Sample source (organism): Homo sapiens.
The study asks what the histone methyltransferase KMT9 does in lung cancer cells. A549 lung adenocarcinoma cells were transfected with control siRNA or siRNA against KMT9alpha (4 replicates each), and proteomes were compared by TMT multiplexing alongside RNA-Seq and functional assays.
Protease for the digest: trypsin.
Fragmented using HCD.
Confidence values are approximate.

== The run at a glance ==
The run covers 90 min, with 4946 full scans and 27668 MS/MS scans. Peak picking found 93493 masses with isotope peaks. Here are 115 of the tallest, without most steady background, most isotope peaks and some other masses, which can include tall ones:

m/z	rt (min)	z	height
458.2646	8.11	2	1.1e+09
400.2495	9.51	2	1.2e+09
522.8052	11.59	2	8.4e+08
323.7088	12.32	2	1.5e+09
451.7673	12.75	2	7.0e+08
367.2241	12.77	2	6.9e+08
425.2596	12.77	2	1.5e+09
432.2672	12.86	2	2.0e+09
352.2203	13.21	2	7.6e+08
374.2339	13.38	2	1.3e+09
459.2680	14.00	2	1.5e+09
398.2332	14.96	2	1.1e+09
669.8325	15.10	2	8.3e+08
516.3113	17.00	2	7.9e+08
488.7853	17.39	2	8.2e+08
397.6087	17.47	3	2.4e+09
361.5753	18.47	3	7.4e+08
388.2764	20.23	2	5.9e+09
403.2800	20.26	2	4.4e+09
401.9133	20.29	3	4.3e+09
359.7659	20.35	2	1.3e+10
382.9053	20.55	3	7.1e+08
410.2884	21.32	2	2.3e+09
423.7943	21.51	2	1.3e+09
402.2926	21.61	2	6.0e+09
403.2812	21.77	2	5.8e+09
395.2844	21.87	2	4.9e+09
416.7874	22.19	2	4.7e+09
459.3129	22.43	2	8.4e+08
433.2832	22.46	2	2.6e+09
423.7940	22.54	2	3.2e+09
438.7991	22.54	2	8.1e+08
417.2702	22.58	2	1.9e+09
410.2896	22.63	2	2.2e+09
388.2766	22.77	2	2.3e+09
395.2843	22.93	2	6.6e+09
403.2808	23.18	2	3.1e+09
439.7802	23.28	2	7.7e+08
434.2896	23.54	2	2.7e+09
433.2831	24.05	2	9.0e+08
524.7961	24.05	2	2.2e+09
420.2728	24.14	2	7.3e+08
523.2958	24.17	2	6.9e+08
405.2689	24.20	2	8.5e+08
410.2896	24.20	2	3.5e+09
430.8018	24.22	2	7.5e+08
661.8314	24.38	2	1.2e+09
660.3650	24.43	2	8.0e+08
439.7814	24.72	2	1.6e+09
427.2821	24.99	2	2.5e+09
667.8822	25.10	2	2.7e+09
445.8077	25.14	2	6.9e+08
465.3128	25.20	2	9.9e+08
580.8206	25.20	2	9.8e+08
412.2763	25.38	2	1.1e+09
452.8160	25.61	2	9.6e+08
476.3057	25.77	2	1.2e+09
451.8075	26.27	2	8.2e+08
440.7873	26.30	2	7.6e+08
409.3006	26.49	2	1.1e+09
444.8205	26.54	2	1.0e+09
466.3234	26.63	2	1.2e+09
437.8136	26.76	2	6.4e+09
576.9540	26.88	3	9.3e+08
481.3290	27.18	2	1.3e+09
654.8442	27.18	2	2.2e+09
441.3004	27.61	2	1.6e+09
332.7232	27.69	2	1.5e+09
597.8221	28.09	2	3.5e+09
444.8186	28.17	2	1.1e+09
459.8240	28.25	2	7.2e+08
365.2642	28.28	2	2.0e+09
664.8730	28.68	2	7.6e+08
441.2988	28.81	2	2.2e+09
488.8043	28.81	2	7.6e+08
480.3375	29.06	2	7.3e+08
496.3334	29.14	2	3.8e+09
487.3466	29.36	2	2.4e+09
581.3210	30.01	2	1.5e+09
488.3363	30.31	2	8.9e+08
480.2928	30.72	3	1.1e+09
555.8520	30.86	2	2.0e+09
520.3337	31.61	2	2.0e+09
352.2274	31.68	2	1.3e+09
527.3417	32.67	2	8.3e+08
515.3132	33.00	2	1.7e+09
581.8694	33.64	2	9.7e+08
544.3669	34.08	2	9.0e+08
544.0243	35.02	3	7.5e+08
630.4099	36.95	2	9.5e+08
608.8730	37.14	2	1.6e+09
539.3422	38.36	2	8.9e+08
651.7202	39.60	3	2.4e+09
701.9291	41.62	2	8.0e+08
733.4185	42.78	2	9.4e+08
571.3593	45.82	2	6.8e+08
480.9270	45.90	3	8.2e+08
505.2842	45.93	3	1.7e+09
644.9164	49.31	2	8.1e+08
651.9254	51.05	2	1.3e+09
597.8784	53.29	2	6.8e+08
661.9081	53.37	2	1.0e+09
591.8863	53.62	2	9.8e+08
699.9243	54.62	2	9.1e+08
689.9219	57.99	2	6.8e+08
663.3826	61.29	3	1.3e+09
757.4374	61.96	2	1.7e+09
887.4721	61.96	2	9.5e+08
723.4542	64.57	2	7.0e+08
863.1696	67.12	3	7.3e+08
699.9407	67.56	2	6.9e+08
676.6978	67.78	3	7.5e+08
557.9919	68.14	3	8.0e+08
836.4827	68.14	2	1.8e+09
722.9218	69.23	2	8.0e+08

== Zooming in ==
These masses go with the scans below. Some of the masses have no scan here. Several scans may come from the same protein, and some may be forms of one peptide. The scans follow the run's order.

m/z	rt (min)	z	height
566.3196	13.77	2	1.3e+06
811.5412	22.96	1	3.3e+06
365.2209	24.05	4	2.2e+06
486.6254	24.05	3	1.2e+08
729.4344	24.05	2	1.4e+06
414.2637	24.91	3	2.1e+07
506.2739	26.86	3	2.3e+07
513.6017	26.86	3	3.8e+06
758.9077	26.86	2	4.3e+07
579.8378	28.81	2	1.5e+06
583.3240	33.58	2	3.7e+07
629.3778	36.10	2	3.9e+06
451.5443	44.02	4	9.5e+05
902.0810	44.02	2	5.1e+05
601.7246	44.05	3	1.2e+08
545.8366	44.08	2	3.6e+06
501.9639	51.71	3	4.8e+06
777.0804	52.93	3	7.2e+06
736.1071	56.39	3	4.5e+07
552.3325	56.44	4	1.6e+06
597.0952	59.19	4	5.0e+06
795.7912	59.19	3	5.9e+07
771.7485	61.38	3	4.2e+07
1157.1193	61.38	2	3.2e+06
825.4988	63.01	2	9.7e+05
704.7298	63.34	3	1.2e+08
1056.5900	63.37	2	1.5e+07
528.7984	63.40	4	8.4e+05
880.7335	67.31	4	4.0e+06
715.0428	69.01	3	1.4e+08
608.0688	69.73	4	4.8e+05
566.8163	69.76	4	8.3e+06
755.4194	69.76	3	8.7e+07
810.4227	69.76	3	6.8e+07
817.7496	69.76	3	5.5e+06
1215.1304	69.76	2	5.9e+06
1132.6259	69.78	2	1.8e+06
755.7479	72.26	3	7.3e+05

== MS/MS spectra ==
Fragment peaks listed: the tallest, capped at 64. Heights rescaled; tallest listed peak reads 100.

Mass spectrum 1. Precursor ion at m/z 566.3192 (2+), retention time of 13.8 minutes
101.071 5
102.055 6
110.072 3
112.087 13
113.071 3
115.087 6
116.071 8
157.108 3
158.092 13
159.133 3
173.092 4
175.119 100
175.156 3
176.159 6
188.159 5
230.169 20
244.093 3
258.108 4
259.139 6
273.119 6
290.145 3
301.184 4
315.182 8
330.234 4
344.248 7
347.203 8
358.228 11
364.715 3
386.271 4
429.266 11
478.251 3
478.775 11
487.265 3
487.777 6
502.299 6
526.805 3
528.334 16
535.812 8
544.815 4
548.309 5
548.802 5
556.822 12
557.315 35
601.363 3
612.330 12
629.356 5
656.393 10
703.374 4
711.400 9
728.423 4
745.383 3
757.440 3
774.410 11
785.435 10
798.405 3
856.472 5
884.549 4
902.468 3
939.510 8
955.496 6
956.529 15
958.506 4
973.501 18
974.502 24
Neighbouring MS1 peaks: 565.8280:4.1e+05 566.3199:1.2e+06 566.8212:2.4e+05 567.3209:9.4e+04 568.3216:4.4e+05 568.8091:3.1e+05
Ion assignments: y1 = 175.119, y3 = 347.203, y6 = 703.374, y7 = 774.410, b1 = 358.228, b2 = 429.266, b3 = 528.334, b4 = 656.393, b5 = 785.435, b6 = 856.472, y1-H2O = 157.108, y1-NH3 = 158.092, y2-NH3 = 259.139, b7-H2O = 939.510, a1 = 330.234, a5 = 757.440, p-H2O^2 = 557.315, internal AT = 173.092, internal QE = 258.108, Q immonium = 101.071, E immonium = 102.055, R-NH3 immonium = 112.087, tag ion = 230.169
Sequences that fit:
#1 [TMT6plex]-QAVQEATR [confident, 99%]
Protein: Plectin (PLEC, Q15149)

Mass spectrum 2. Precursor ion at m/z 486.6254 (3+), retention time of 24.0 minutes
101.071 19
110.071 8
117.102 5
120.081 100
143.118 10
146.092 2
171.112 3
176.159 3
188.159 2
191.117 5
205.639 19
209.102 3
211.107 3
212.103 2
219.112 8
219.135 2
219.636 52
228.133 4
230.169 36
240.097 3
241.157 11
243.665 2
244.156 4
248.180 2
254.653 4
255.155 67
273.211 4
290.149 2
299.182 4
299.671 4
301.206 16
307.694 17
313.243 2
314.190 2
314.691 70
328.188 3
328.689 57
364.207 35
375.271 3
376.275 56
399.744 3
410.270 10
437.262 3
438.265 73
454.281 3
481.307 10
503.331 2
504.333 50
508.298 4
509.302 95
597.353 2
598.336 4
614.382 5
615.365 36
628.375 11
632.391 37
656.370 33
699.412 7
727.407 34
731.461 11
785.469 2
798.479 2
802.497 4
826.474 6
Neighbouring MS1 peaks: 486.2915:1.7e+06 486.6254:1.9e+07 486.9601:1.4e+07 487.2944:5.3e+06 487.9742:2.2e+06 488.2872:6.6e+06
Ion assignments: y1 = 376.275, y2 = 504.333, y3 = 632.391, y4 = 731.461, y5 = 802.497, b1 = 301.206, b2 = 438.265, b2^2 = 219.636, b3 = 509.302, b3^2 = 255.155, b4 = 656.370, b4^2 = 328.689, b5 = 727.407, b5^2 = 364.207, b6 = 826.474, y2-NH3^2 = 244.156, y3-H2O = 614.382, y3-NH3 = 615.365, y5-NH3 = 785.469, a1 = 273.211, a2 = 410.270, a3 = 481.307, a4 = 628.375, a5 = 699.412, a6 = 798.479, internal AV-CO = 143.118, internal AV = 171.112, internal AF-CO = 191.117, internal HA = 209.102, internal AF = 219.112, internal VQ = 228.133, internal AFA = 290.149, Q immonium = 101.071, H immonium = 110.071, F immonium = 120.081, tag ion = 230.169
Sequences that fit:
#1 [TMT6plex]-AHAFAVQQK[TMT6plex] [confident, 99%]
Protein: Plectin (PLEC, Q15149)

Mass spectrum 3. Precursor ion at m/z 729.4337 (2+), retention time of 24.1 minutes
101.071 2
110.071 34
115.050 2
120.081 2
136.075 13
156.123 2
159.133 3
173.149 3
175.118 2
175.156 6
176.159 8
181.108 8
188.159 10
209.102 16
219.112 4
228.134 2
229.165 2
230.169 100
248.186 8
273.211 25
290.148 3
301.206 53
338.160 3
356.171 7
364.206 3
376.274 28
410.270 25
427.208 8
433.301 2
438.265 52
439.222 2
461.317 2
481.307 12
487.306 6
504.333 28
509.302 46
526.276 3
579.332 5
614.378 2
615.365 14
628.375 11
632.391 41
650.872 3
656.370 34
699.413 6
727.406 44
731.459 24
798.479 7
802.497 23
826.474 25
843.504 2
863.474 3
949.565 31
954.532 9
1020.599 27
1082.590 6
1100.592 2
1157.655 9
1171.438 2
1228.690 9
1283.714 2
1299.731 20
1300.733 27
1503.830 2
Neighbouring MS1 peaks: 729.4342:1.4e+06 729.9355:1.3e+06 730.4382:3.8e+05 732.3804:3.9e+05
Same neutral mass as scan 2, at another charge and at about the same time. Recurring here: scan 2's b5, b5^2, b6, y1, y2, y3, y4 and y5.
Ion assignments: y1 = 376.274, y2 = 504.333, y3 = 632.391, y4 = 731.459, y5 = 802.497, y6 = 949.565, y7 = 1020.599, y8 = 1157.655, y8^2 = 579.332, b1 = 301.206, b2 = 438.265, b3 = 509.302, b4 = 656.370, b5 = 727.406, b5^2 = 364.206, b6 = 826.474, b7 = 954.532, b8 = 1082.590, y2-NH3 = 487.306, y3-H2O = 614.378, y3-NH3 = 615.365, a1 = 273.211, a2 = 410.270, a3 = 481.307, a4 = 628.375, a5 = 699.413, a6 = 798.479, internal HA-CO = 181.108, internal HA = 209.102, internal AF = 219.112, internal VQ = 228.134, internal AFA = 290.148, internal HAF = 356.171, internal HAFA = 427.208, Q immonium = 101.071, H immonium = 110.071, F immonium = 120.081, tag ion = 230.169
Sequences that fit:
#1 [TMT6plex]-AHAFAVQQK[TMT6plex] [confident, 99%]
Protein: Plectin (PLEC, Q15149)

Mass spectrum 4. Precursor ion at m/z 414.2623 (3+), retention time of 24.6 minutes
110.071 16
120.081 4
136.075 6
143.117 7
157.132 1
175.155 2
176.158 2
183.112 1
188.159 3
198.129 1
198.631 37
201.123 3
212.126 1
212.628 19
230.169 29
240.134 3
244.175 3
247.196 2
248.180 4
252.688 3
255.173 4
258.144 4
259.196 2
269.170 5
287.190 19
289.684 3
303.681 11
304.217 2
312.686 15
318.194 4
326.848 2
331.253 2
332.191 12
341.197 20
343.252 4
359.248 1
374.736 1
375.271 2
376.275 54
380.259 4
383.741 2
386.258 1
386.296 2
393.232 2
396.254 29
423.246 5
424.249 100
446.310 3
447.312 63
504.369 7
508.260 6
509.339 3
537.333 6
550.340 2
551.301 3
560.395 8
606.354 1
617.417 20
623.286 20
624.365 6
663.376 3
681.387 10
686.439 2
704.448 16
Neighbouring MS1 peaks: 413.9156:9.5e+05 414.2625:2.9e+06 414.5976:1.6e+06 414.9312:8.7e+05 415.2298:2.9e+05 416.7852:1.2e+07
Ion assignments: y1 = 376.275, y2 = 447.312, y3 = 560.395, y4 = 617.417, y5 = 704.448, b1 = 287.190, b2 = 424.249, b2^2 = 212.628, b3 = 537.333, b3^2 = 269.170, b4 = 624.365, b4^2 = 312.686, b5 = 681.387, b5^2 = 341.197, y1-NH3 = 359.248, y5-H2O = 686.439, b4-H2O = 606.354, b4-H2O^2 = 303.681, b5-H2O = 663.376, b5-H2O^2 = 332.191, a1 = 259.196, a2 = 396.254, a3 = 509.339, internal LS-H2O = 183.112, internal LS = 201.123, internal LSG-H2O = 240.134, internal LSG = 258.144, H immonium = 110.071, tag ion = 230.169
Sequences that fit:
#1 [TMT6plex]-GHLSGLAK[TMT6plex] [confident, 99%]
Protein: Plectin (PLEC, Q15149)

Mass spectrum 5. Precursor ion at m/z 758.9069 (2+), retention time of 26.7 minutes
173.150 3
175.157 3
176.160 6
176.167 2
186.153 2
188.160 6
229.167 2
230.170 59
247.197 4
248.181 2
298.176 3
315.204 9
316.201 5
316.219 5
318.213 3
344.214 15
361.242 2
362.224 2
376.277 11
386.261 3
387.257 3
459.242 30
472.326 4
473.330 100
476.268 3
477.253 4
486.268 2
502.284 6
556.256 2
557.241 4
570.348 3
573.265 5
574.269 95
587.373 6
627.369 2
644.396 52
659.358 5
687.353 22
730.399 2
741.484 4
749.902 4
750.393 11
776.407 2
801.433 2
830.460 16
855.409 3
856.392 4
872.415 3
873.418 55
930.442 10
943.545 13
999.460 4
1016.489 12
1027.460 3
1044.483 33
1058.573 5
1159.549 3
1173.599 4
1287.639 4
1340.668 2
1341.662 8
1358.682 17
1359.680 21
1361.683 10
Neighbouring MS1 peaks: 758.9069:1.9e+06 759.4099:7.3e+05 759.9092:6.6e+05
Ion assignments: y1 = 376.277, y2 = 473.330, y3 = 587.373, y4 = 644.396, y6 = 830.460, y7 = 943.545, y8 = 1058.573, y9 = 1173.599, b1 = 344.214, b2 = 459.242, b3 = 574.269, b4 = 687.353, b6 = 873.418, b7 = 930.442, b8 = 1044.483, y3-NH3 = 570.348, y4-NH3 = 627.369, b3-H2O = 556.256, b3-NH3 = 557.241, b6-H2O = 855.409, b6-NH3 = 856.392, b8-NH3 = 1027.460, a1 = 316.219, a4 = 659.358, a8 = 1016.489, p-H2O^2 = 749.902, p-NH3^2 = 750.393, tag ion = 230.170
Sequences that fit:
#1 [TMT6plex]-NDDIADGNPK[TMT6plex] [confident, 99%]
Protein: Plectin (PLEC, Q15149)

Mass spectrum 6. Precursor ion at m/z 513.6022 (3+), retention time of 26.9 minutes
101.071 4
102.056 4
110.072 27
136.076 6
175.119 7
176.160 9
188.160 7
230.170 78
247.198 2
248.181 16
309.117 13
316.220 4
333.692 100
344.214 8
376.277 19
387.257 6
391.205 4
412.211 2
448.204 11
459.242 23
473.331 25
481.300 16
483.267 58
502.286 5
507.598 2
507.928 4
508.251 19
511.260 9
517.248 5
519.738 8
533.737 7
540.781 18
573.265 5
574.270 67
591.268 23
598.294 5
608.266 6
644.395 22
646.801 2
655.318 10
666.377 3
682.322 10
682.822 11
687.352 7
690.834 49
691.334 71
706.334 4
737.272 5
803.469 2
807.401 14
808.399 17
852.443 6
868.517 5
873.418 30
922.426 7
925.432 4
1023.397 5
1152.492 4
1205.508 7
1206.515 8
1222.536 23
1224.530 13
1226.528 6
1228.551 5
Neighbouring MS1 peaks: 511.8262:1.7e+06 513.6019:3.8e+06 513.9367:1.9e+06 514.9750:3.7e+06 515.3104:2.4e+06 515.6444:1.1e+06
Ion assignments: none made
Sequences that fit: unidentified

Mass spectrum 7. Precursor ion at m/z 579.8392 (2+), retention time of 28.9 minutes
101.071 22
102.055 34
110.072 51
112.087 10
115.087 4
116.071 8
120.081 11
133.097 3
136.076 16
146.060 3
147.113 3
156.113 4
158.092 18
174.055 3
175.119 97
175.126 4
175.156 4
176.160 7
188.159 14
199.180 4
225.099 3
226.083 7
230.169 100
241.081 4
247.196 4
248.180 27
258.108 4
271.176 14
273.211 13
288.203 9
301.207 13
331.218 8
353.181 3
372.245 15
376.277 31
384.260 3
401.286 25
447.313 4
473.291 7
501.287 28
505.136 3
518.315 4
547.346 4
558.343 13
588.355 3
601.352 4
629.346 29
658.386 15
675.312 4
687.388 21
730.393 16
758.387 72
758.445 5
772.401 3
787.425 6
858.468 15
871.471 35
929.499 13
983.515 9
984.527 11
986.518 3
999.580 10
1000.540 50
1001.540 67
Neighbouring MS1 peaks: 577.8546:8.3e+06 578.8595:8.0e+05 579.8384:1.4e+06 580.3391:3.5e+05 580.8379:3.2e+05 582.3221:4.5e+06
Ion assignments: y1 = 175.119, y2 = 288.203, y3 = 401.286, y5 = 658.386, y6 = 787.425, y7 = 858.468, b1 = 301.207, b2 = 372.245, b3 = 501.287, b4 = 629.346, b5 = 758.387, b6 = 871.471, y1-NH3 = 158.092, y2-NH3 = 271.176, y3-NH3 = 384.260, a1 = 273.211, a3 = 473.291, a4 = 601.352, a5 = 730.393, Q immonium = 101.071, E immonium = 102.055, R-NH3 immonium = 112.087, tag ion = 230.169
Sequences that fit:
#1 [TMT6plex]-AAEQELIR [confident, 99%]
Protein: Plectin (PLEC, Q15149)

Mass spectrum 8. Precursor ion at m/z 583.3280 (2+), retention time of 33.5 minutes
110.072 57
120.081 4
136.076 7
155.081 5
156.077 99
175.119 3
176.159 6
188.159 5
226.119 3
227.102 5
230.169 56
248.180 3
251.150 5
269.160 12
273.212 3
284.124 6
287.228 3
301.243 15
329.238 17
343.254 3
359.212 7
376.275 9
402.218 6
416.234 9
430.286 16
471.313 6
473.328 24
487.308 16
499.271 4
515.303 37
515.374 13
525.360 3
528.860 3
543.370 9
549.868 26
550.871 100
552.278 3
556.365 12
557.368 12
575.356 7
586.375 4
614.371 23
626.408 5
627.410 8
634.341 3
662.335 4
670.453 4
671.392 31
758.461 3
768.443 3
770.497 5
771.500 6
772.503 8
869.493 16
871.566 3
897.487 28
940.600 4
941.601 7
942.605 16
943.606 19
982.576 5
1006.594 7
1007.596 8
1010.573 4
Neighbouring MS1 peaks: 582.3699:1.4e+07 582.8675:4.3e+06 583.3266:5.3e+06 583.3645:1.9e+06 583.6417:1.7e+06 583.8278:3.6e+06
Ion assignments: y1 = 156.077, y2 = 269.160, y5 = 552.278, b1 = 359.212, b2 = 416.234, b3 = 515.303, b4 = 614.371, b5 = 671.392, b6 = 768.443, b7 = 897.487, b8 = 1010.573, y2-H2O = 251.150, a3 = 487.308, a4 = 586.375, a7 = 869.493, a8 = 982.576, internal GPE = 284.124, H immonium = 110.072, tag ion = 230.169
Sequences that fit:
#1 [TMT6plex]-EGVVGPELH [probable, 90%]
Protein: Plectin (PLEC, Q15149)

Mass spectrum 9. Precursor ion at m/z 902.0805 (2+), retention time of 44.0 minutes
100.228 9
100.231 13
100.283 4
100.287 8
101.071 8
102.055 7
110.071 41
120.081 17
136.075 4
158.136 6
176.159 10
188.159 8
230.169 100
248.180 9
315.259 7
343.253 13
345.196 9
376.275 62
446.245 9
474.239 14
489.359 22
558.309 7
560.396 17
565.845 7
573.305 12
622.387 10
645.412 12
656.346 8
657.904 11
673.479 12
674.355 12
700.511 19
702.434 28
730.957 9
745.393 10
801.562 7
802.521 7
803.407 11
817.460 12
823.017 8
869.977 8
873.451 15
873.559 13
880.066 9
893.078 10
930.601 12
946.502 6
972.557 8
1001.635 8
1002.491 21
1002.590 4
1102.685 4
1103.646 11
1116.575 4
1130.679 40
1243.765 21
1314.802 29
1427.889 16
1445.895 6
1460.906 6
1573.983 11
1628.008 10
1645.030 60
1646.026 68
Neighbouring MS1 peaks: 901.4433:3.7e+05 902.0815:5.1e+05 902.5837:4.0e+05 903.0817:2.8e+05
Ion assignments: y1 = 376.275, y2 = 489.359, y3 = 560.396, y4 = 673.479, y5 = 802.521, y6 = 873.559, y8 = 1103.646, y9 = 1460.906, y9^2 = 730.957, b1 = 343.253, b2 = 700.511, b3 = 801.562, b4 = 930.601, b5 = 1001.635, b6 = 1130.679, b6^2 = 565.845, b7 = 1243.765, b7^2 = 622.387, b8 = 1314.802, b8^2 = 657.904, b9 = 1427.889, a1 = 315.259, a6 = 1102.685, p-H2O^2 = 893.078, E immonium = 102.055, tag ion = 230.169
Sequences that fit:
#1 [TMT6plex]-LK[TMT6plex]TEAEIALK[TMT6plex] [confident, 99%]
Protein: Plectin (PLEC, Q15149)

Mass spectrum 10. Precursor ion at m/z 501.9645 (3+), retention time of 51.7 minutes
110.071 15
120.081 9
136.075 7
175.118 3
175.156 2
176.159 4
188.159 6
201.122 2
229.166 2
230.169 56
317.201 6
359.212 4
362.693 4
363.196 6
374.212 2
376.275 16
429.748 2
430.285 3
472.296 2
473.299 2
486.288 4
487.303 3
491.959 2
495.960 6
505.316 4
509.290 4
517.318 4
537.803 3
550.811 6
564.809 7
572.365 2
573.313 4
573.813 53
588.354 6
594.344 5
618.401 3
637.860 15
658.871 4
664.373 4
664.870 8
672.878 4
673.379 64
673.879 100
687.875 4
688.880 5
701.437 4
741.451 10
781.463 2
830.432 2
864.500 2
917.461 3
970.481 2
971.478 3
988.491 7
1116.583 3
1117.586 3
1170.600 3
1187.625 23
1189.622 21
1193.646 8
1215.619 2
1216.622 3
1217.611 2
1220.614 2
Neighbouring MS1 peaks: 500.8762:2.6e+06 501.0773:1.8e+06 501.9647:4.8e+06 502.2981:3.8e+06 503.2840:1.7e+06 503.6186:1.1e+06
Ion assignments: y1 = 376.275, y7^2 = 537.803, y8^2 = 594.344, b1 = 317.201, b2 = 430.285, b3 = 517.318, b4 = 588.354, b5 = 701.437, b6 = 864.500, y2-H2O = 509.290, p-H2O^3 = 495.960, Y immonium = 136.075, tag ion = 230.169
Sequences that fit:
#1 [TMT6plex]-SLSAIYLEK[TMT6plex] + a sodium ion in place of a proton (+21.982 Da) (site open) [possible, 40%]
Protein: Plectin (PLEC, Q15149), if the peptide is right

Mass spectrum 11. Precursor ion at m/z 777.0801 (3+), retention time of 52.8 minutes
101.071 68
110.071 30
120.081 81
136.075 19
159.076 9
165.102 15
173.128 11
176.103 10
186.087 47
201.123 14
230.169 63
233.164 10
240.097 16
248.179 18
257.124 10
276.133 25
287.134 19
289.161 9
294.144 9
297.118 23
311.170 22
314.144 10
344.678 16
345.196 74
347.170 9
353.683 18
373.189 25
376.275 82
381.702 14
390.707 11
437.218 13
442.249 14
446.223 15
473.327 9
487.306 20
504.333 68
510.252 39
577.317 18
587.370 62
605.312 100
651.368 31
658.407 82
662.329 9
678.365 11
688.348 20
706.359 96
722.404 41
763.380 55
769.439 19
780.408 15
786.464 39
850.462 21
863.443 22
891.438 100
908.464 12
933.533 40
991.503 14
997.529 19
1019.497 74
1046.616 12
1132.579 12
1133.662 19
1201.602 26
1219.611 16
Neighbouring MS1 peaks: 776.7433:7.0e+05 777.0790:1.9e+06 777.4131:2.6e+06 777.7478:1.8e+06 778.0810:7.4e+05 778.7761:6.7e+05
Ion assignments: y1 = 376.275, y2 = 504.333, y3 = 651.368, y4 = 722.404, y5 = 850.462, y6 = 997.529, b1 = 345.196, b2 = 442.249, b3 = 605.312, b4 = 706.359, b5 = 763.380, b6 = 891.438, b7 = 1019.497, b8 = 1132.579, b9 = 1219.611, y2-NH3 = 487.306, y3-CH4SO = 587.370, y4-CH4SO = 658.407, y5-CH4SO = 786.464, y6-CH4SO = 933.533, y7-CH4SO = 1046.616, b4-H2O = 688.348, b9-H2O = 1201.602, a3 = 577.317, a4 = 678.365, a6 = 863.443, a7 = 991.503, internal TG = 159.076, internal IS-CO = 173.128, internal GQ = 186.087, internal IS = 201.123, internal QQ = 257.124, internal FQ = 276.133, internal TGQ = 287.134, internal GQQ = 314.144, internal FQA = 347.170, Q immonium = 101.071, F immonium = 120.081, Y immonium = 136.075, tag ion = 230.169
Sequences that fit:
#1 [TMT6plex]-DPYTGQQISLFQAM[Oxidation]QK[TMT6plex] [confident, 99%]
Protein: Plectin (PLEC, Q15149) (or a close relative)

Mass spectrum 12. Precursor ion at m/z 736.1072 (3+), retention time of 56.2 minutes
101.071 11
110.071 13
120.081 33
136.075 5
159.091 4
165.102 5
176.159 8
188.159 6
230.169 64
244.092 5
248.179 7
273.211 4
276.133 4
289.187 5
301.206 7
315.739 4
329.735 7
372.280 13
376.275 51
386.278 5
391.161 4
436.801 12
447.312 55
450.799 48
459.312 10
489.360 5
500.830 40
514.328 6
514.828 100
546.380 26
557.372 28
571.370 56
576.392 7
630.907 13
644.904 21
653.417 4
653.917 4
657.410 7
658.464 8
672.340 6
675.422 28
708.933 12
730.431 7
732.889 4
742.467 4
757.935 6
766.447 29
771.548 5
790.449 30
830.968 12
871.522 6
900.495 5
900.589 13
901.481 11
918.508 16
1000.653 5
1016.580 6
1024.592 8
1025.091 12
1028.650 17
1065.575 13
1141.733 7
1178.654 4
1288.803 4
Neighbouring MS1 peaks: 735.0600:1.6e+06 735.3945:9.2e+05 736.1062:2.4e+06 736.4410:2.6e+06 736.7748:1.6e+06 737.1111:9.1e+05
Ion assignments: y1 = 376.275, y2 = 447.312, y3 = 546.380, y4 = 675.422, y5 = 790.449, y6 = 918.508, y7 = 1065.575, y8 = 1178.654, b1 = 301.206, b2 = 658.464, b2^2 = 329.735, b3 = 771.548, b3^2 = 386.278, b4 = 900.589, b4^2 = 450.799, b5 = 1028.650, b5^2 = 514.828, b6 = 1141.733, b6^2 = 571.370, b7 = 1288.803, b7^2 = 644.904, b8^2 = 708.933, b9^2 = 766.447, b10^2 = 830.968, y4-H2O = 657.410, y6-H2O = 900.495, y6-NH3 = 901.481, b9-NH3^2 = 757.935, a1 = 273.211, a5 = 1000.653, p-NH3^3 = 730.431, internal QD = 244.092, internal FQ = 276.133, internal FQD = 391.161, Q immonium = 101.071, F immonium = 120.081, tag ion = 230.169
Sequences that fit:
#1 [TMT6plex]-AK[TMT6plex]LEQLFQDEVAK[TMT6plex] [confident, 99%]
Protein: Plectin (PLEC, Q15149)

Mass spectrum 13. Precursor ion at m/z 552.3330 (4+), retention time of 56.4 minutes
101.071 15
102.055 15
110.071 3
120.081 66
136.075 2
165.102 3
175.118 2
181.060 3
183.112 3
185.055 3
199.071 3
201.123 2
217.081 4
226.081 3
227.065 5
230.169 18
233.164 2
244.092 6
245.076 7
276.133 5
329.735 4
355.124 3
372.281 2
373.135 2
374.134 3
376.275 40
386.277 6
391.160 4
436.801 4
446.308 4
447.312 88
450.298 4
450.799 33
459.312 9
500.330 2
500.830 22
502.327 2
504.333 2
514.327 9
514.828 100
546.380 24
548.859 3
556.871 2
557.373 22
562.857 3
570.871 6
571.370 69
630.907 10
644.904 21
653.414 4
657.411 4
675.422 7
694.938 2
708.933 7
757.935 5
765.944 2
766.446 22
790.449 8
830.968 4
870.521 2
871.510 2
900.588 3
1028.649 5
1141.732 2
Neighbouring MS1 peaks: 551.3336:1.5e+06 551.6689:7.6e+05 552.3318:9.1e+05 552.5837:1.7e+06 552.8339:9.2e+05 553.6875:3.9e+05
Same neutral mass as scan 12, in a different charge state and at about the same time. The peaks in common include that scan's b8^2, b9^2, b10^2, y1, y2, y3, y4 and y5.
Ion assignments: y1 = 376.275, y2 = 447.312, y3 = 546.380, y4 = 675.422, y5 = 790.449, b2^2 = 329.735, b3^2 = 386.277, b4 = 900.588, b4^2 = 450.799, b5 = 1028.649, b5^2 = 514.828, b6 = 1141.732, b6^2 = 571.370, b7^2 = 644.904, b8^2 = 708.933, b9^2 = 766.446, b10^2 = 830.968, y4-H2O = 657.411, b6-NH3^2 = 562.857, b9-NH3^2 = 757.935, internal DE-CO = 217.081, internal DE-H2O = 227.065, internal QD = 244.092, internal DE = 245.076, internal FQ = 276.133, internal QDE-H2O = 355.124, internal QDE = 373.135, internal FQD = 391.160, Q immonium = 101.071, E immonium = 102.055, F immonium = 120.081, tag ion = 230.169
Sequences that fit:
#1 [TMT6plex]-AK[TMT6plex]LEQLFQDEVAK[TMT6plex] [confident, 99%]
Protein: Plectin (PLEC, Q15149)

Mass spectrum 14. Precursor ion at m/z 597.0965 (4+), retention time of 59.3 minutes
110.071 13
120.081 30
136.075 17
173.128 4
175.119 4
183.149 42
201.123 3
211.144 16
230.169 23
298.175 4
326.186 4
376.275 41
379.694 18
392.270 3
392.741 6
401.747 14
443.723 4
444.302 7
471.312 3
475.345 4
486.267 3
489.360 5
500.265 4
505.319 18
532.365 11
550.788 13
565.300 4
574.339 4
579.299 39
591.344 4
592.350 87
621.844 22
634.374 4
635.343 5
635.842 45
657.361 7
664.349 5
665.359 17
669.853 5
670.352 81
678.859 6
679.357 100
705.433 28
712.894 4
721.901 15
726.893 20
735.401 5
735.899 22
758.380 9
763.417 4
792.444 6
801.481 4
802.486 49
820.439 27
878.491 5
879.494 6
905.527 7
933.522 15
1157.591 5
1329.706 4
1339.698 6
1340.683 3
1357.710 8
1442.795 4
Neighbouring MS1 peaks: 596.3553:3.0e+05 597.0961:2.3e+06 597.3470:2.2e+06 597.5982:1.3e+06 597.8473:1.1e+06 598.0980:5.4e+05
Ion assignments: y1 = 376.275, y2 = 505.319, y3 = 592.350, y4 = 705.433, y5 = 802.486, y5^2 = 401.747, b4 = 758.380, b4^2 = 379.694, b5^2 = 443.723, b6^2 = 500.265, b7^2 = 550.788, b8 = 1157.591, b8^2 = 579.299, b9^2 = 635.842, b10 = 1357.710, b10^2 = 679.357, b11^2 = 735.899, b12^2 = 792.444, y3-H2O = 574.339, y5-H2O^2 = 392.741, b10-H2O = 1339.698, b10-NH3 = 1340.683, b10-H2O^2 = 670.352, b11-H2O^2 = 726.893, a10 = 1329.706, internal LS-CO = 173.128, internal LP-CO = 183.149, internal LS = 201.123, internal LP = 211.144, internal PLS = 298.175, tag ion = 230.169
Sequences that fit:
#1 [TMT6plex]-C[Carbamidomethyl]RPDQLTGLSLLPLSEK[TMT6plex] [confident, 99%]
Protein: Plectin (PLEC, Q15149)

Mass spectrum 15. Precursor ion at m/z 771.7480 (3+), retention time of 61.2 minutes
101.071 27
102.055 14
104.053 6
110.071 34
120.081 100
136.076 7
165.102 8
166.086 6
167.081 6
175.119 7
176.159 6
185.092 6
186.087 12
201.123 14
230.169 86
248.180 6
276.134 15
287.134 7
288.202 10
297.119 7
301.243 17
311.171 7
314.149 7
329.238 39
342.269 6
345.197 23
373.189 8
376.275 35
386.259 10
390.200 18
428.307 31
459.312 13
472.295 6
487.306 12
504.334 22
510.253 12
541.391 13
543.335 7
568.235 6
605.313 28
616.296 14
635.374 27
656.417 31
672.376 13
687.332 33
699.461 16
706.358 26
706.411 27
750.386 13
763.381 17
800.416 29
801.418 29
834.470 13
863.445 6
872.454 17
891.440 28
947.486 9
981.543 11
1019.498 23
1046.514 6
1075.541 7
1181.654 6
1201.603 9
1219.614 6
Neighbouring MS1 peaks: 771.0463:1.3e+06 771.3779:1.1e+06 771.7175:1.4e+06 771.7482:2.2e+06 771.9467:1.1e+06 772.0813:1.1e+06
Compared with scan 11, the neutral mass is about 16.00 Da lighter. Shared peaks include scan 11's b3, b4, b5, b6, b7, b9, y1 and y2. Moved by the same mass: scan 11's y3 to 635.374, y4 to 706.411, y5 to 834.470, y6 to 981.543.
Ion assignments: y1 = 376.275, y2 = 504.334, y3 = 635.374, y4 = 706.411, y5 = 834.470, y6 = 981.543, y8 = 1181.654, b1 = 345.197, b3 = 605.313, b4 = 706.358, b5 = 763.381, b6 = 891.440, b7 = 1019.498, b9 = 1219.614, y2-NH3 = 487.306, b9-H2O = 1201.603, a6 = 863.445, internal TGQ = 287.134, Q immonium = 101.071, M immonium = 104.053, F immonium = 120.081, Y immonium = 136.076, tag ion = 230.169
Sequences that fit:
#1 [TMT6plex]-DPYTGQQISLFQAMQK[TMT6plex] [confident, 99%]
Protein: Plectin (PLEC, Q15149) (or a close relative)

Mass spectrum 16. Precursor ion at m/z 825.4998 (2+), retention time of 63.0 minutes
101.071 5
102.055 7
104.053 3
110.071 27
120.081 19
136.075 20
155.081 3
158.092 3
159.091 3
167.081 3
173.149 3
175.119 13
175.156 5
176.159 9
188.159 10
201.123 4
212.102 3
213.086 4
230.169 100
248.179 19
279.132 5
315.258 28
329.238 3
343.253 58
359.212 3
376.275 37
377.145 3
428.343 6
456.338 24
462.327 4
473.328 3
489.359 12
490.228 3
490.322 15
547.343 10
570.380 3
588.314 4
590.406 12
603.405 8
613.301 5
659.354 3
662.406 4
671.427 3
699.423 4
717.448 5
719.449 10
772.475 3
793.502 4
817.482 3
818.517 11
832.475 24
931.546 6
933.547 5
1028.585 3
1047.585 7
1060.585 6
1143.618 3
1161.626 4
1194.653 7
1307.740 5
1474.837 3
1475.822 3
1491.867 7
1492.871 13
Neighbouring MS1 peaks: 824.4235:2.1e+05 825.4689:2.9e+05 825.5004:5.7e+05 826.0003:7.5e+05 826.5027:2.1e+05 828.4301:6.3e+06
Ion assignments: y1 = 376.275, y2 = 489.359, y3 = 590.406, y4 = 719.449, y5 = 818.517, y6 = 933.547, y7 = 1047.585, y8 = 1194.653, y9 = 1307.740, b1 = 343.253, b2 = 456.338, b3 = 603.405, b4 = 717.448, b5 = 832.475, b6 = 931.546, b7 = 1060.585, b8 = 1161.626, b8-H2O = 1143.618, a1 = 315.258, a2 = 428.343, internal FND = 377.145, internal LFND = 490.228, F immonium = 120.081, tag ion = 230.169
Sequences that fit:
#1 [TMT6plex]-LLFNDVQ[Deamidated]TLK[TMT6plex] [confident, 99%]
Protein: Plectin (PLEC, Q15149)

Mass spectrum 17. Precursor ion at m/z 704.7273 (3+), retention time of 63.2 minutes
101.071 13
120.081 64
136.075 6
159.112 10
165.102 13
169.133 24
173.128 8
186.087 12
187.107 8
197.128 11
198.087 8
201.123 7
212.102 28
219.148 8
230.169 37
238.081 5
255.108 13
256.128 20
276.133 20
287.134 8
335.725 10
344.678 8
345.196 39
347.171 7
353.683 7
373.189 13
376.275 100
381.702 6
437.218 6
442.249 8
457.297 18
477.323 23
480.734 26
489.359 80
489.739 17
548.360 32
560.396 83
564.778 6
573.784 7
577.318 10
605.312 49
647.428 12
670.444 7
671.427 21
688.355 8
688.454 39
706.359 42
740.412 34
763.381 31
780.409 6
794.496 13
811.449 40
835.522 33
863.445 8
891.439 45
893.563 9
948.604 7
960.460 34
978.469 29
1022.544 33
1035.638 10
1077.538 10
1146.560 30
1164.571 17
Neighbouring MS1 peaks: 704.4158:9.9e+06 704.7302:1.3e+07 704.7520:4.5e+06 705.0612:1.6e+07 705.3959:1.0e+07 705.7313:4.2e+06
Ion assignments: y1 = 376.275, y2 = 489.359, y3 = 560.396, y4 = 688.454, y5 = 835.522, y6 = 948.604, y7 = 1035.638, b1 = 345.196, b2 = 442.249, b3 = 605.312, b4 = 706.359, b5 = 763.381, b6 = 891.439, b7 = 978.469, b8 = 1077.538, b9 = 1164.571, y4-H2O = 670.444, y4-NH3 = 671.427, b4-H2O = 688.355, b7-H2O = 960.460, b9-H2O = 1146.560, a3 = 577.318, a6 = 863.445, internal SV-CO = 159.112, internal SL-CO = 173.128, internal GQ = 186.087, internal SV = 187.107, internal SL = 201.123, internal FQ = 276.133, internal TGQ = 287.134, internal FQA = 347.171, Q immonium = 101.071, F immonium = 120.081, Y immonium = 136.075, tag ion = 230.169
Sequences that fit:
#1 [TMT6plex]-DPYTGQSVSLFQALK[TMT6plex] [confident, 99%]
Protein: Plectin (PLEC, Q15149)
Another precursor seems to contribute: [TMT6plex]-LNPADAPNPVVFVATK[TMT6plex]/3 at m/z 704.42, with b2 = 457.297, y2 = 477.323, y3 = 548.360, y4 = 647.428, b5 = 740.412, y5 = 794.496, b6 = 811.449, y6 = 893.563, b8 = 1022.544

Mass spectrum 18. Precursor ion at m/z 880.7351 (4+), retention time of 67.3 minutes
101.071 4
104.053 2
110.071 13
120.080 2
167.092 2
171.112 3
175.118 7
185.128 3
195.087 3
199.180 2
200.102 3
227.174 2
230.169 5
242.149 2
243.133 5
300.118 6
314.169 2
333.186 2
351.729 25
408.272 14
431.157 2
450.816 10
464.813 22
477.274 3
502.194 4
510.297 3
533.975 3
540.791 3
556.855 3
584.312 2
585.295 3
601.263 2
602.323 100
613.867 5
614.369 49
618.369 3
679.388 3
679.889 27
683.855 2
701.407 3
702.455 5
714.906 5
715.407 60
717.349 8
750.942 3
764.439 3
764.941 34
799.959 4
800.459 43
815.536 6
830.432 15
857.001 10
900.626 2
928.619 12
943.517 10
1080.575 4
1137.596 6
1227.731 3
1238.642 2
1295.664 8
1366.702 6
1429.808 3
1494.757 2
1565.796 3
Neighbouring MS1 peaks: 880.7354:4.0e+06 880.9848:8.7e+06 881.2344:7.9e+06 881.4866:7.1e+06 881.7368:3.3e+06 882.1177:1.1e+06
Ion assignments: y1 = 175.118, y3 = 333.186, y6 = 602.323, y7 = 717.349, y8 = 830.432, y9 = 943.517, y10 = 1080.575, y10^2 = 540.791, y11 = 1137.596, y12 = 1238.642, y13 = 1295.664, y14 = 1366.702, y14^2 = 683.855, y15 = 1494.757, y16 = 1565.796, b2 = 702.455, b2^2 = 351.729, b3 = 815.536, b3^2 = 408.272, b4 = 928.619, b4^2 = 464.813, b6^2 = 556.855, b7 = 1227.731, b7^2 = 614.369, b8^2 = 679.889, b9 = 1429.808, b9^2 = 715.407, b10^2 = 764.941, b11^2 = 800.459, b12^2 = 857.001, y6-H2O = 584.312, y6-NH3 = 585.295, a4 = 900.626, internal GH-CO = 167.092, internal AV = 171.112, internal AL = 185.128, internal GH = 195.087, internal LL-CO = 199.180, internal AQ = 200.102, internal LL = 227.174, internal AVA = 242.149, internal LE = 243.133, internal PSD = 300.118, internal LEA = 314.169, internal PSDM = 431.157, internal PSDMA = 502.194, internal PSDMAV = 601.263, Q immonium = 101.071, M immonium = 104.053, H immonium = 110.071, tag ion = 230.169
Sequences that fit:
#1 [TMT6plex]-K[TMT6plex]DLLPSDMAVALLEAQAGTGHIIDPATSAR [confident, 99%]
Protein: Plectin (PLEC, Q15149)

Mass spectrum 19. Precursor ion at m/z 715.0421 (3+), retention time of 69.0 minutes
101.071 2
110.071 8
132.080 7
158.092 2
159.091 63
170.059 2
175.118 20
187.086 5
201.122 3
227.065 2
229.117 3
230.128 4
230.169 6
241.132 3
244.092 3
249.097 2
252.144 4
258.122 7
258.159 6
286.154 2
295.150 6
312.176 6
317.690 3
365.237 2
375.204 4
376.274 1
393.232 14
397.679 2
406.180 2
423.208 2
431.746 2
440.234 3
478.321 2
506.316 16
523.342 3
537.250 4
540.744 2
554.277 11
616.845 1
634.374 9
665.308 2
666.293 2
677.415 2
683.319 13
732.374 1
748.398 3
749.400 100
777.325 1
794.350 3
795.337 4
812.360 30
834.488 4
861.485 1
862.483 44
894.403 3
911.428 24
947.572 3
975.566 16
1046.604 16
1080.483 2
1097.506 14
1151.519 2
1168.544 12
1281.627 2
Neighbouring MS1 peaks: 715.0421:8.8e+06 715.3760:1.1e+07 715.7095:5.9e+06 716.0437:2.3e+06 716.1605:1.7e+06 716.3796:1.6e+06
Ion assignments: y1 = 175.118, y2 = 312.176, y3 = 440.234, y4 = 554.277, y5 = 683.319, y6 = 812.360, y7 = 911.428, y8 = 1097.506, y9 = 1168.544, y10 = 1281.627, b1 = 393.232, b2 = 506.316, b3 = 634.374, b4 = 749.400, b5 = 862.483, b6 = 975.566, b7 = 1046.604, y1-NH3 = 158.092, y2-NH3 = 295.150, y3-NH3 = 423.208, y4-NH3 = 537.250, y5-H2O = 665.308, y5-NH3 = 666.293, y6-H2O = 794.350, y6-NH3 = 795.337, y6-H2O^2 = 397.679, y7-NH3 = 894.403, y8-NH3 = 1080.483, y8-NH3^2 = 540.744, y9-NH3 = 1151.519, b4-NH3 = 732.374, a1 = 365.237, a2 = 478.321, a5 = 834.488, a6 = 947.572, internal DL-CO = 201.122, internal DL = 229.117, internal AW-CO = 230.128, internal QD = 244.092, internal AW = 258.122, internal WV-CO = 258.159, internal WV = 286.154, Q immonium = 101.071, H immonium = 110.071, W immonium = 159.091, tag ion = 230.169
Sequences that fit:
#1 [TMT6plex]-YLQDLLAWVEENQHR [confident, 99%]
Protein: Plectin (PLEC, Q15149)

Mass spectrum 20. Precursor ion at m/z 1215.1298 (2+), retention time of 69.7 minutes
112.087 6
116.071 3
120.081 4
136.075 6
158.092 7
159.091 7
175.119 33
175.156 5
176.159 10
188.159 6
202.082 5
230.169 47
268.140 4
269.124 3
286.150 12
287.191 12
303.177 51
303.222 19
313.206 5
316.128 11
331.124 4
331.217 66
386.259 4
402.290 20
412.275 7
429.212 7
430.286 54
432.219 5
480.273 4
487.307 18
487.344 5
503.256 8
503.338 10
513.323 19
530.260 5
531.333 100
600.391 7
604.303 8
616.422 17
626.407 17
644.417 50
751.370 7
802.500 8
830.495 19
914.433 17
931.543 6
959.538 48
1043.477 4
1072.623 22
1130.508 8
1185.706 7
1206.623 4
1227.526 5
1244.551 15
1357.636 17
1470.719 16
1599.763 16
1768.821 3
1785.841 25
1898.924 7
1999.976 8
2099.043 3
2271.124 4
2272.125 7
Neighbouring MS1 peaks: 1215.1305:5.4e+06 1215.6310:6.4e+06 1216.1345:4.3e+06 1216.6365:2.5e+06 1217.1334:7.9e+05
Ion assignments: y1 = 175.119, y2 = 303.177, y3 = 432.219, y4 = 503.256, y5 = 604.303, y6 = 751.370, y7 = 914.433, y8 = 1043.477, y9 = 1130.508, y10 = 1244.551, y11 = 1357.636, y12 = 1470.719, y13 = 1599.763, y14 = 1785.841, y15 = 1898.924, y16 = 1999.976, y17 = 2099.043, b1 = 331.217, b2 = 430.286, b3 = 531.333, b4 = 644.417, b5 = 830.495, b6 = 959.538, b7 = 1072.623, b8 = 1185.706, y1-NH3 = 158.092, y2-NH3 = 286.150, y10-NH3 = 1227.526, y14-NH3 = 1768.821, b2-H2O = 412.275, b3-H2O = 513.323, b4-H2O = 626.407, a1 = 303.222, a2 = 402.290, a3 = 503.338, a4 = 616.422, a5 = 802.500, a6 = 931.543, p-NH3^2 = 1206.623, internal NS = 202.082, internal WE = 316.128, internal NSE = 331.124, internal IWE = 429.212, internal TIWE = 530.260, R-NH3 immonium = 112.087, F immonium = 120.081, Y immonium = 136.075, W immonium = 159.091, tag ion = 230.169
Sequences that fit:
#1 [TMT6plex]-TVTIWEIINSEYFTAEQR [confident, 99%]
Protein: Plectin (PLEC, Q15149)

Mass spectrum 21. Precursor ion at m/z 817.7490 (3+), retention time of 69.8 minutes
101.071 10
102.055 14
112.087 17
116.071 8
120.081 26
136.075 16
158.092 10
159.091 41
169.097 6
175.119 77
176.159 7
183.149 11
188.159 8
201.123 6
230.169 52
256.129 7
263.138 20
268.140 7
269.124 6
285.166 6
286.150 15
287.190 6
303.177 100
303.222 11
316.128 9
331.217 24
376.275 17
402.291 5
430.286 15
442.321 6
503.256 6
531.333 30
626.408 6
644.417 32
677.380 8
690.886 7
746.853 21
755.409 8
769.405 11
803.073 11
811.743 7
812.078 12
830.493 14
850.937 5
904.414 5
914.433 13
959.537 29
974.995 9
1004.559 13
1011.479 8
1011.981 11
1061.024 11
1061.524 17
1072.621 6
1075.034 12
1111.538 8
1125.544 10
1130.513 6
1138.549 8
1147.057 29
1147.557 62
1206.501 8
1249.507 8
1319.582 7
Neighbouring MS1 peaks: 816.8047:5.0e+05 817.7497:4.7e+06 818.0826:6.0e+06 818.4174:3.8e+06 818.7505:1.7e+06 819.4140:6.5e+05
Ion assignments: none made
Sequences that fit: not identified

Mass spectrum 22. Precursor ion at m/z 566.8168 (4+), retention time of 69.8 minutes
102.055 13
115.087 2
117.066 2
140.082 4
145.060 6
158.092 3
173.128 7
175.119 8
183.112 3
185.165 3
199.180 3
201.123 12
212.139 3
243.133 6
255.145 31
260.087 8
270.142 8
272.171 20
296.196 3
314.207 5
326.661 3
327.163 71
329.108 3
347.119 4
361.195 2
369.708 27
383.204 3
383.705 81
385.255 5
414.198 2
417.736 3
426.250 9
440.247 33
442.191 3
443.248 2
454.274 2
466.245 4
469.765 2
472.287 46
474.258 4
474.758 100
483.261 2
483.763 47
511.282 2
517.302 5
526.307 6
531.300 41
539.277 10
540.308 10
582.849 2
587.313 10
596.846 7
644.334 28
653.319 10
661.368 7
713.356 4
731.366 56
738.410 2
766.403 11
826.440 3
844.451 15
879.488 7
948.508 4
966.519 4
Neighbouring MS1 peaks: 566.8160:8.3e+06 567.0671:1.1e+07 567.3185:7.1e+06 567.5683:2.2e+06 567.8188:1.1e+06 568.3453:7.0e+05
Ion assignments: y1 = 175.119, y2 = 272.171, y3 = 385.255, y4 = 472.287, y5 = 587.313, y6 = 644.334, y7 = 731.366, y8 = 844.451, b3 = 539.277, b3^2 = 270.142, b4 = 653.319, b4^2 = 327.163, b5 = 766.403, b5^2 = 383.705, b6 = 879.488, b6^2 = 440.247, b7 = 966.519, b7^2 = 483.763, b8^2 = 540.308, b9^2 = 596.846, b10^2 = 661.368, y1-NH3 = 158.092, y2-NH3 = 255.145, y4-H2O = 454.274, y7-H2O = 713.356, y8-H2O = 826.440, b7-H2O = 948.508, b7-H2O^2 = 474.758, b8-H2O^2 = 531.300, a3 = 511.282, a5 = 738.410, internal SG-CO = 117.066, internal SG = 145.060, internal IS-CO = 173.128, internal IS-H2O = 183.112, internal IS = 201.123, internal LE = 243.133, internal SGD = 260.087, internal LIS-H2O = 296.196, internal LIS = 314.207, internal SGDS = 347.119, internal SLLE = 443.248, E immonium = 102.055
Sequences that fit:
#1 [TMT6plex]-DGHNLISLLEVLSGDSLPR [confident, 99%]
Protein: Plectin (PLEC, Q15149)

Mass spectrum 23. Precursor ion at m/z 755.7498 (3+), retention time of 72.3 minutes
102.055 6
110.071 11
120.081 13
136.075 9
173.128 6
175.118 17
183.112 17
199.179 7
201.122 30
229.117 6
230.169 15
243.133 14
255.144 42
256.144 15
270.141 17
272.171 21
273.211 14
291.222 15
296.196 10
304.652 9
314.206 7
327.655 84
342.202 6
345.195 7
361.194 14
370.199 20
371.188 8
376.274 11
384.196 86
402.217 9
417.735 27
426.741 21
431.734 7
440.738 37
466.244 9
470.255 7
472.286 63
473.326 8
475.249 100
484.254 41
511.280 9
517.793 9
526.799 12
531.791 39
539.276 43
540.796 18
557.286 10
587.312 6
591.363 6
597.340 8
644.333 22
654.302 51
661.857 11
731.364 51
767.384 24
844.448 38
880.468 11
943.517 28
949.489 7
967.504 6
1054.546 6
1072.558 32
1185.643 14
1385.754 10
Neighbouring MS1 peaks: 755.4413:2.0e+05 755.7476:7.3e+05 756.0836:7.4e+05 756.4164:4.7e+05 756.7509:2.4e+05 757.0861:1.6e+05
Relative to scan 22, the neutral mass is about 0.99 Da heavier. Recurring here: that scan's b3^2, y1, y2, y4, y5, y6, y7 and y8. Moved by the same mass, divided by the ion's charge: scan 22's b4 to 654.302, b4^2 to 327.655, b5 to 767.384, b5^2 to 384.196, b6 to 880.468.
Ion assignments: y1 = 175.118, y2 = 272.171, y4 = 472.286, y5 = 587.312, y6 = 644.333, y7 = 731.364, y8 = 844.448, y9 = 943.517, y10 = 1072.558, y11 = 1185.643, y13 = 1385.754, b1 = 345.195, b2 = 402.217, b3 = 539.276, b3^2 = 270.141, b4 = 654.302, b4^2 = 327.655, b5 = 767.384, b5^2 = 384.196, b6 = 880.468, b6^2 = 440.738, b7 = 967.504, b7^2 = 484.254, b8^2 = 540.796, b9^2 = 597.340, b10^2 = 661.857, y2-NH3 = 255.144, y10-H2O = 1054.546, b6-H2O^2 = 431.734, b7-H2O = 949.489, b7-H2O^2 = 475.249, b8-H2O^2 = 531.791, a3 = 511.280, internal IS-CO = 173.128, internal IS-H2O = 183.112, internal IS = 201.122, internal N[Deamidated]L = 229.117, internal LE = 243.133, internal LIS-H2O = 296.196, internal LIS = 314.206, internal N[Deamidated]LI = 342.202, E immonium = 102.055, H immonium = 110.071, tag ion = 230.169
Sequences that fit:
#1 [TMT6plex]-DGHN[Deamidated]LISLLEVLSGDSLPR [confident, 99%]
Protein: Plectin (PLEC, Q15149)

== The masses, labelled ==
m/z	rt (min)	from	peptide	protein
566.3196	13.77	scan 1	[TMT6plex]-QAVQEATR	PLEC
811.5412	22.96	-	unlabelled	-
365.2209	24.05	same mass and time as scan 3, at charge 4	[TMT6plex]-AHAFAVQQK[TMT6plex]	PLEC
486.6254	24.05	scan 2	[TMT6plex]-AHAFAVQQK[TMT6plex]	PLEC
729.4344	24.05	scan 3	[TMT6plex]-AHAFAVQQK[TMT6plex]	PLEC
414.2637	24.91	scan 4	[TMT6plex]-GHLSGLAK[TMT6plex]	PLEC
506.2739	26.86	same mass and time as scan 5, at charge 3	[TMT6plex]-NDDIADGNPK[TMT6plex]	PLEC
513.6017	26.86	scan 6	unlabelled	-
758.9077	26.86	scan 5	[TMT6plex]-NDDIADGNPK[TMT6plex]	PLEC
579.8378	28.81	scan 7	[TMT6plex]-AAEQELIR	PLEC
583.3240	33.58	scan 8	[TMT6plex]-EGVVGPELH	PLEC
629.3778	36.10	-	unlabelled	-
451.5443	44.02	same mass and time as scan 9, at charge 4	[TMT6plex]-LK[TMT6plex]TEAEIALK[TMT6plex]	PLEC
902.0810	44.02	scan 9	[TMT6plex]-LK[TMT6plex]TEAEIALK[TMT6plex]	PLEC
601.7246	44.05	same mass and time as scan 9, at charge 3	[TMT6plex]-LK[TMT6plex]TEAEIALK[TMT6plex]	PLEC
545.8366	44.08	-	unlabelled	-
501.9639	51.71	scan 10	[TMT6plex]-SLSAIYLEK[TMT6plex], carrying a sodium ion in place of a proton (+21.982 Da) at an undetermined site (only a guess)	PLEC, if the peptide is right
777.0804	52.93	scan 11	[TMT6plex]-DPYTGQQISLFQAM[Oxidation]QK[TMT6plex]	PLEC (or a close relative)
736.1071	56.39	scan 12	[TMT6plex]-AK[TMT6plex]LEQLFQDEVAK[TMT6plex]	PLEC
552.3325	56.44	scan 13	[TMT6plex]-AK[TMT6plex]LEQLFQDEVAK[TMT6plex]	PLEC
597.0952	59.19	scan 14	[TMT6plex]-C[Carbamidomethyl]RPDQLTGLSLLPLSEK[TMT6plex]	PLEC
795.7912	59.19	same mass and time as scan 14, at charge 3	[TMT6plex]-C[Carbamidomethyl]RPDQLTGLSLLPLSEK[TMT6plex]	PLEC
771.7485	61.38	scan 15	[TMT6plex]-DPYTGQQISLFQAMQK[TMT6plex]	PLEC (or a close relative)
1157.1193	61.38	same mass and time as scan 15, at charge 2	[TMT6plex]-DPYTGQQISLFQAMQK[TMT6plex]	PLEC (or a close relative)
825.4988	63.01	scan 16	[TMT6plex]-LLFNDVQ[Deamidated]TLK[TMT6plex]	PLEC
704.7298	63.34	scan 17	[TMT6plex]-DPYTGQSVSLFQALK[TMT6plex]	PLEC
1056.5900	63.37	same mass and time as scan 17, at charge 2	[TMT6plex]-DPYTGQSVSLFQALK[TMT6plex]	PLEC
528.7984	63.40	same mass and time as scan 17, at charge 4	[TMT6plex]-DPYTGQSVSLFQALK[TMT6plex]	PLEC
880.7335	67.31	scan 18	[TMT6plex]-K[TMT6plex]DLLPSDMAVALLEAQAGTGHIIDPATSAR	PLEC
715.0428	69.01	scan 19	[TMT6plex]-YLQDLLAWVEENQHR	PLEC
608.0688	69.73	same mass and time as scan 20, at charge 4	[TMT6plex]-TVTIWEIINSEYFTAEQR	PLEC
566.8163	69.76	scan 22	[TMT6plex]-DGHNLISLLEVLSGDSLPR	PLEC
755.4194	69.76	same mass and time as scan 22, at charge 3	[TMT6plex]-DGHNLISLLEVLSGDSLPR	PLEC
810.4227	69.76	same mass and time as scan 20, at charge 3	[TMT6plex]-TVTIWEIINSEYFTAEQR	PLEC
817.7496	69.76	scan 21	unlabelled	-
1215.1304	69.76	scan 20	[TMT6plex]-TVTIWEIINSEYFTAEQR	PLEC
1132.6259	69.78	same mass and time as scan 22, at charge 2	[TMT6plex]-DGHNLISLLEVLSGDSLPR	PLEC
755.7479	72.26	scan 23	[TMT6plex]-DGHN[Deamidated]LISLLEVLSGDSLPR	PLEC

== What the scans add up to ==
- Scans 1, 2, 3, 4, 5, 7, 8, 9, 11, 12, 13, 14, 15, 16, 17, 18, 19, 20, 22 and 23: 16 peptides of Plectin (PLEC, Q15149). These scans cover residues 209-227, 259-268, 588-597, 661-675, 916-923, 1847-1854, 1985-1994, 2190-2198, 2454-2461, 2651-2663, 2893-2901, 2916-2931, 3058-3075, 3183-3212, 3244-3258 and 3336-3352 of its 4684 residues. 1 of the peptides could also come from a close relative. Scan 10 may belong here too.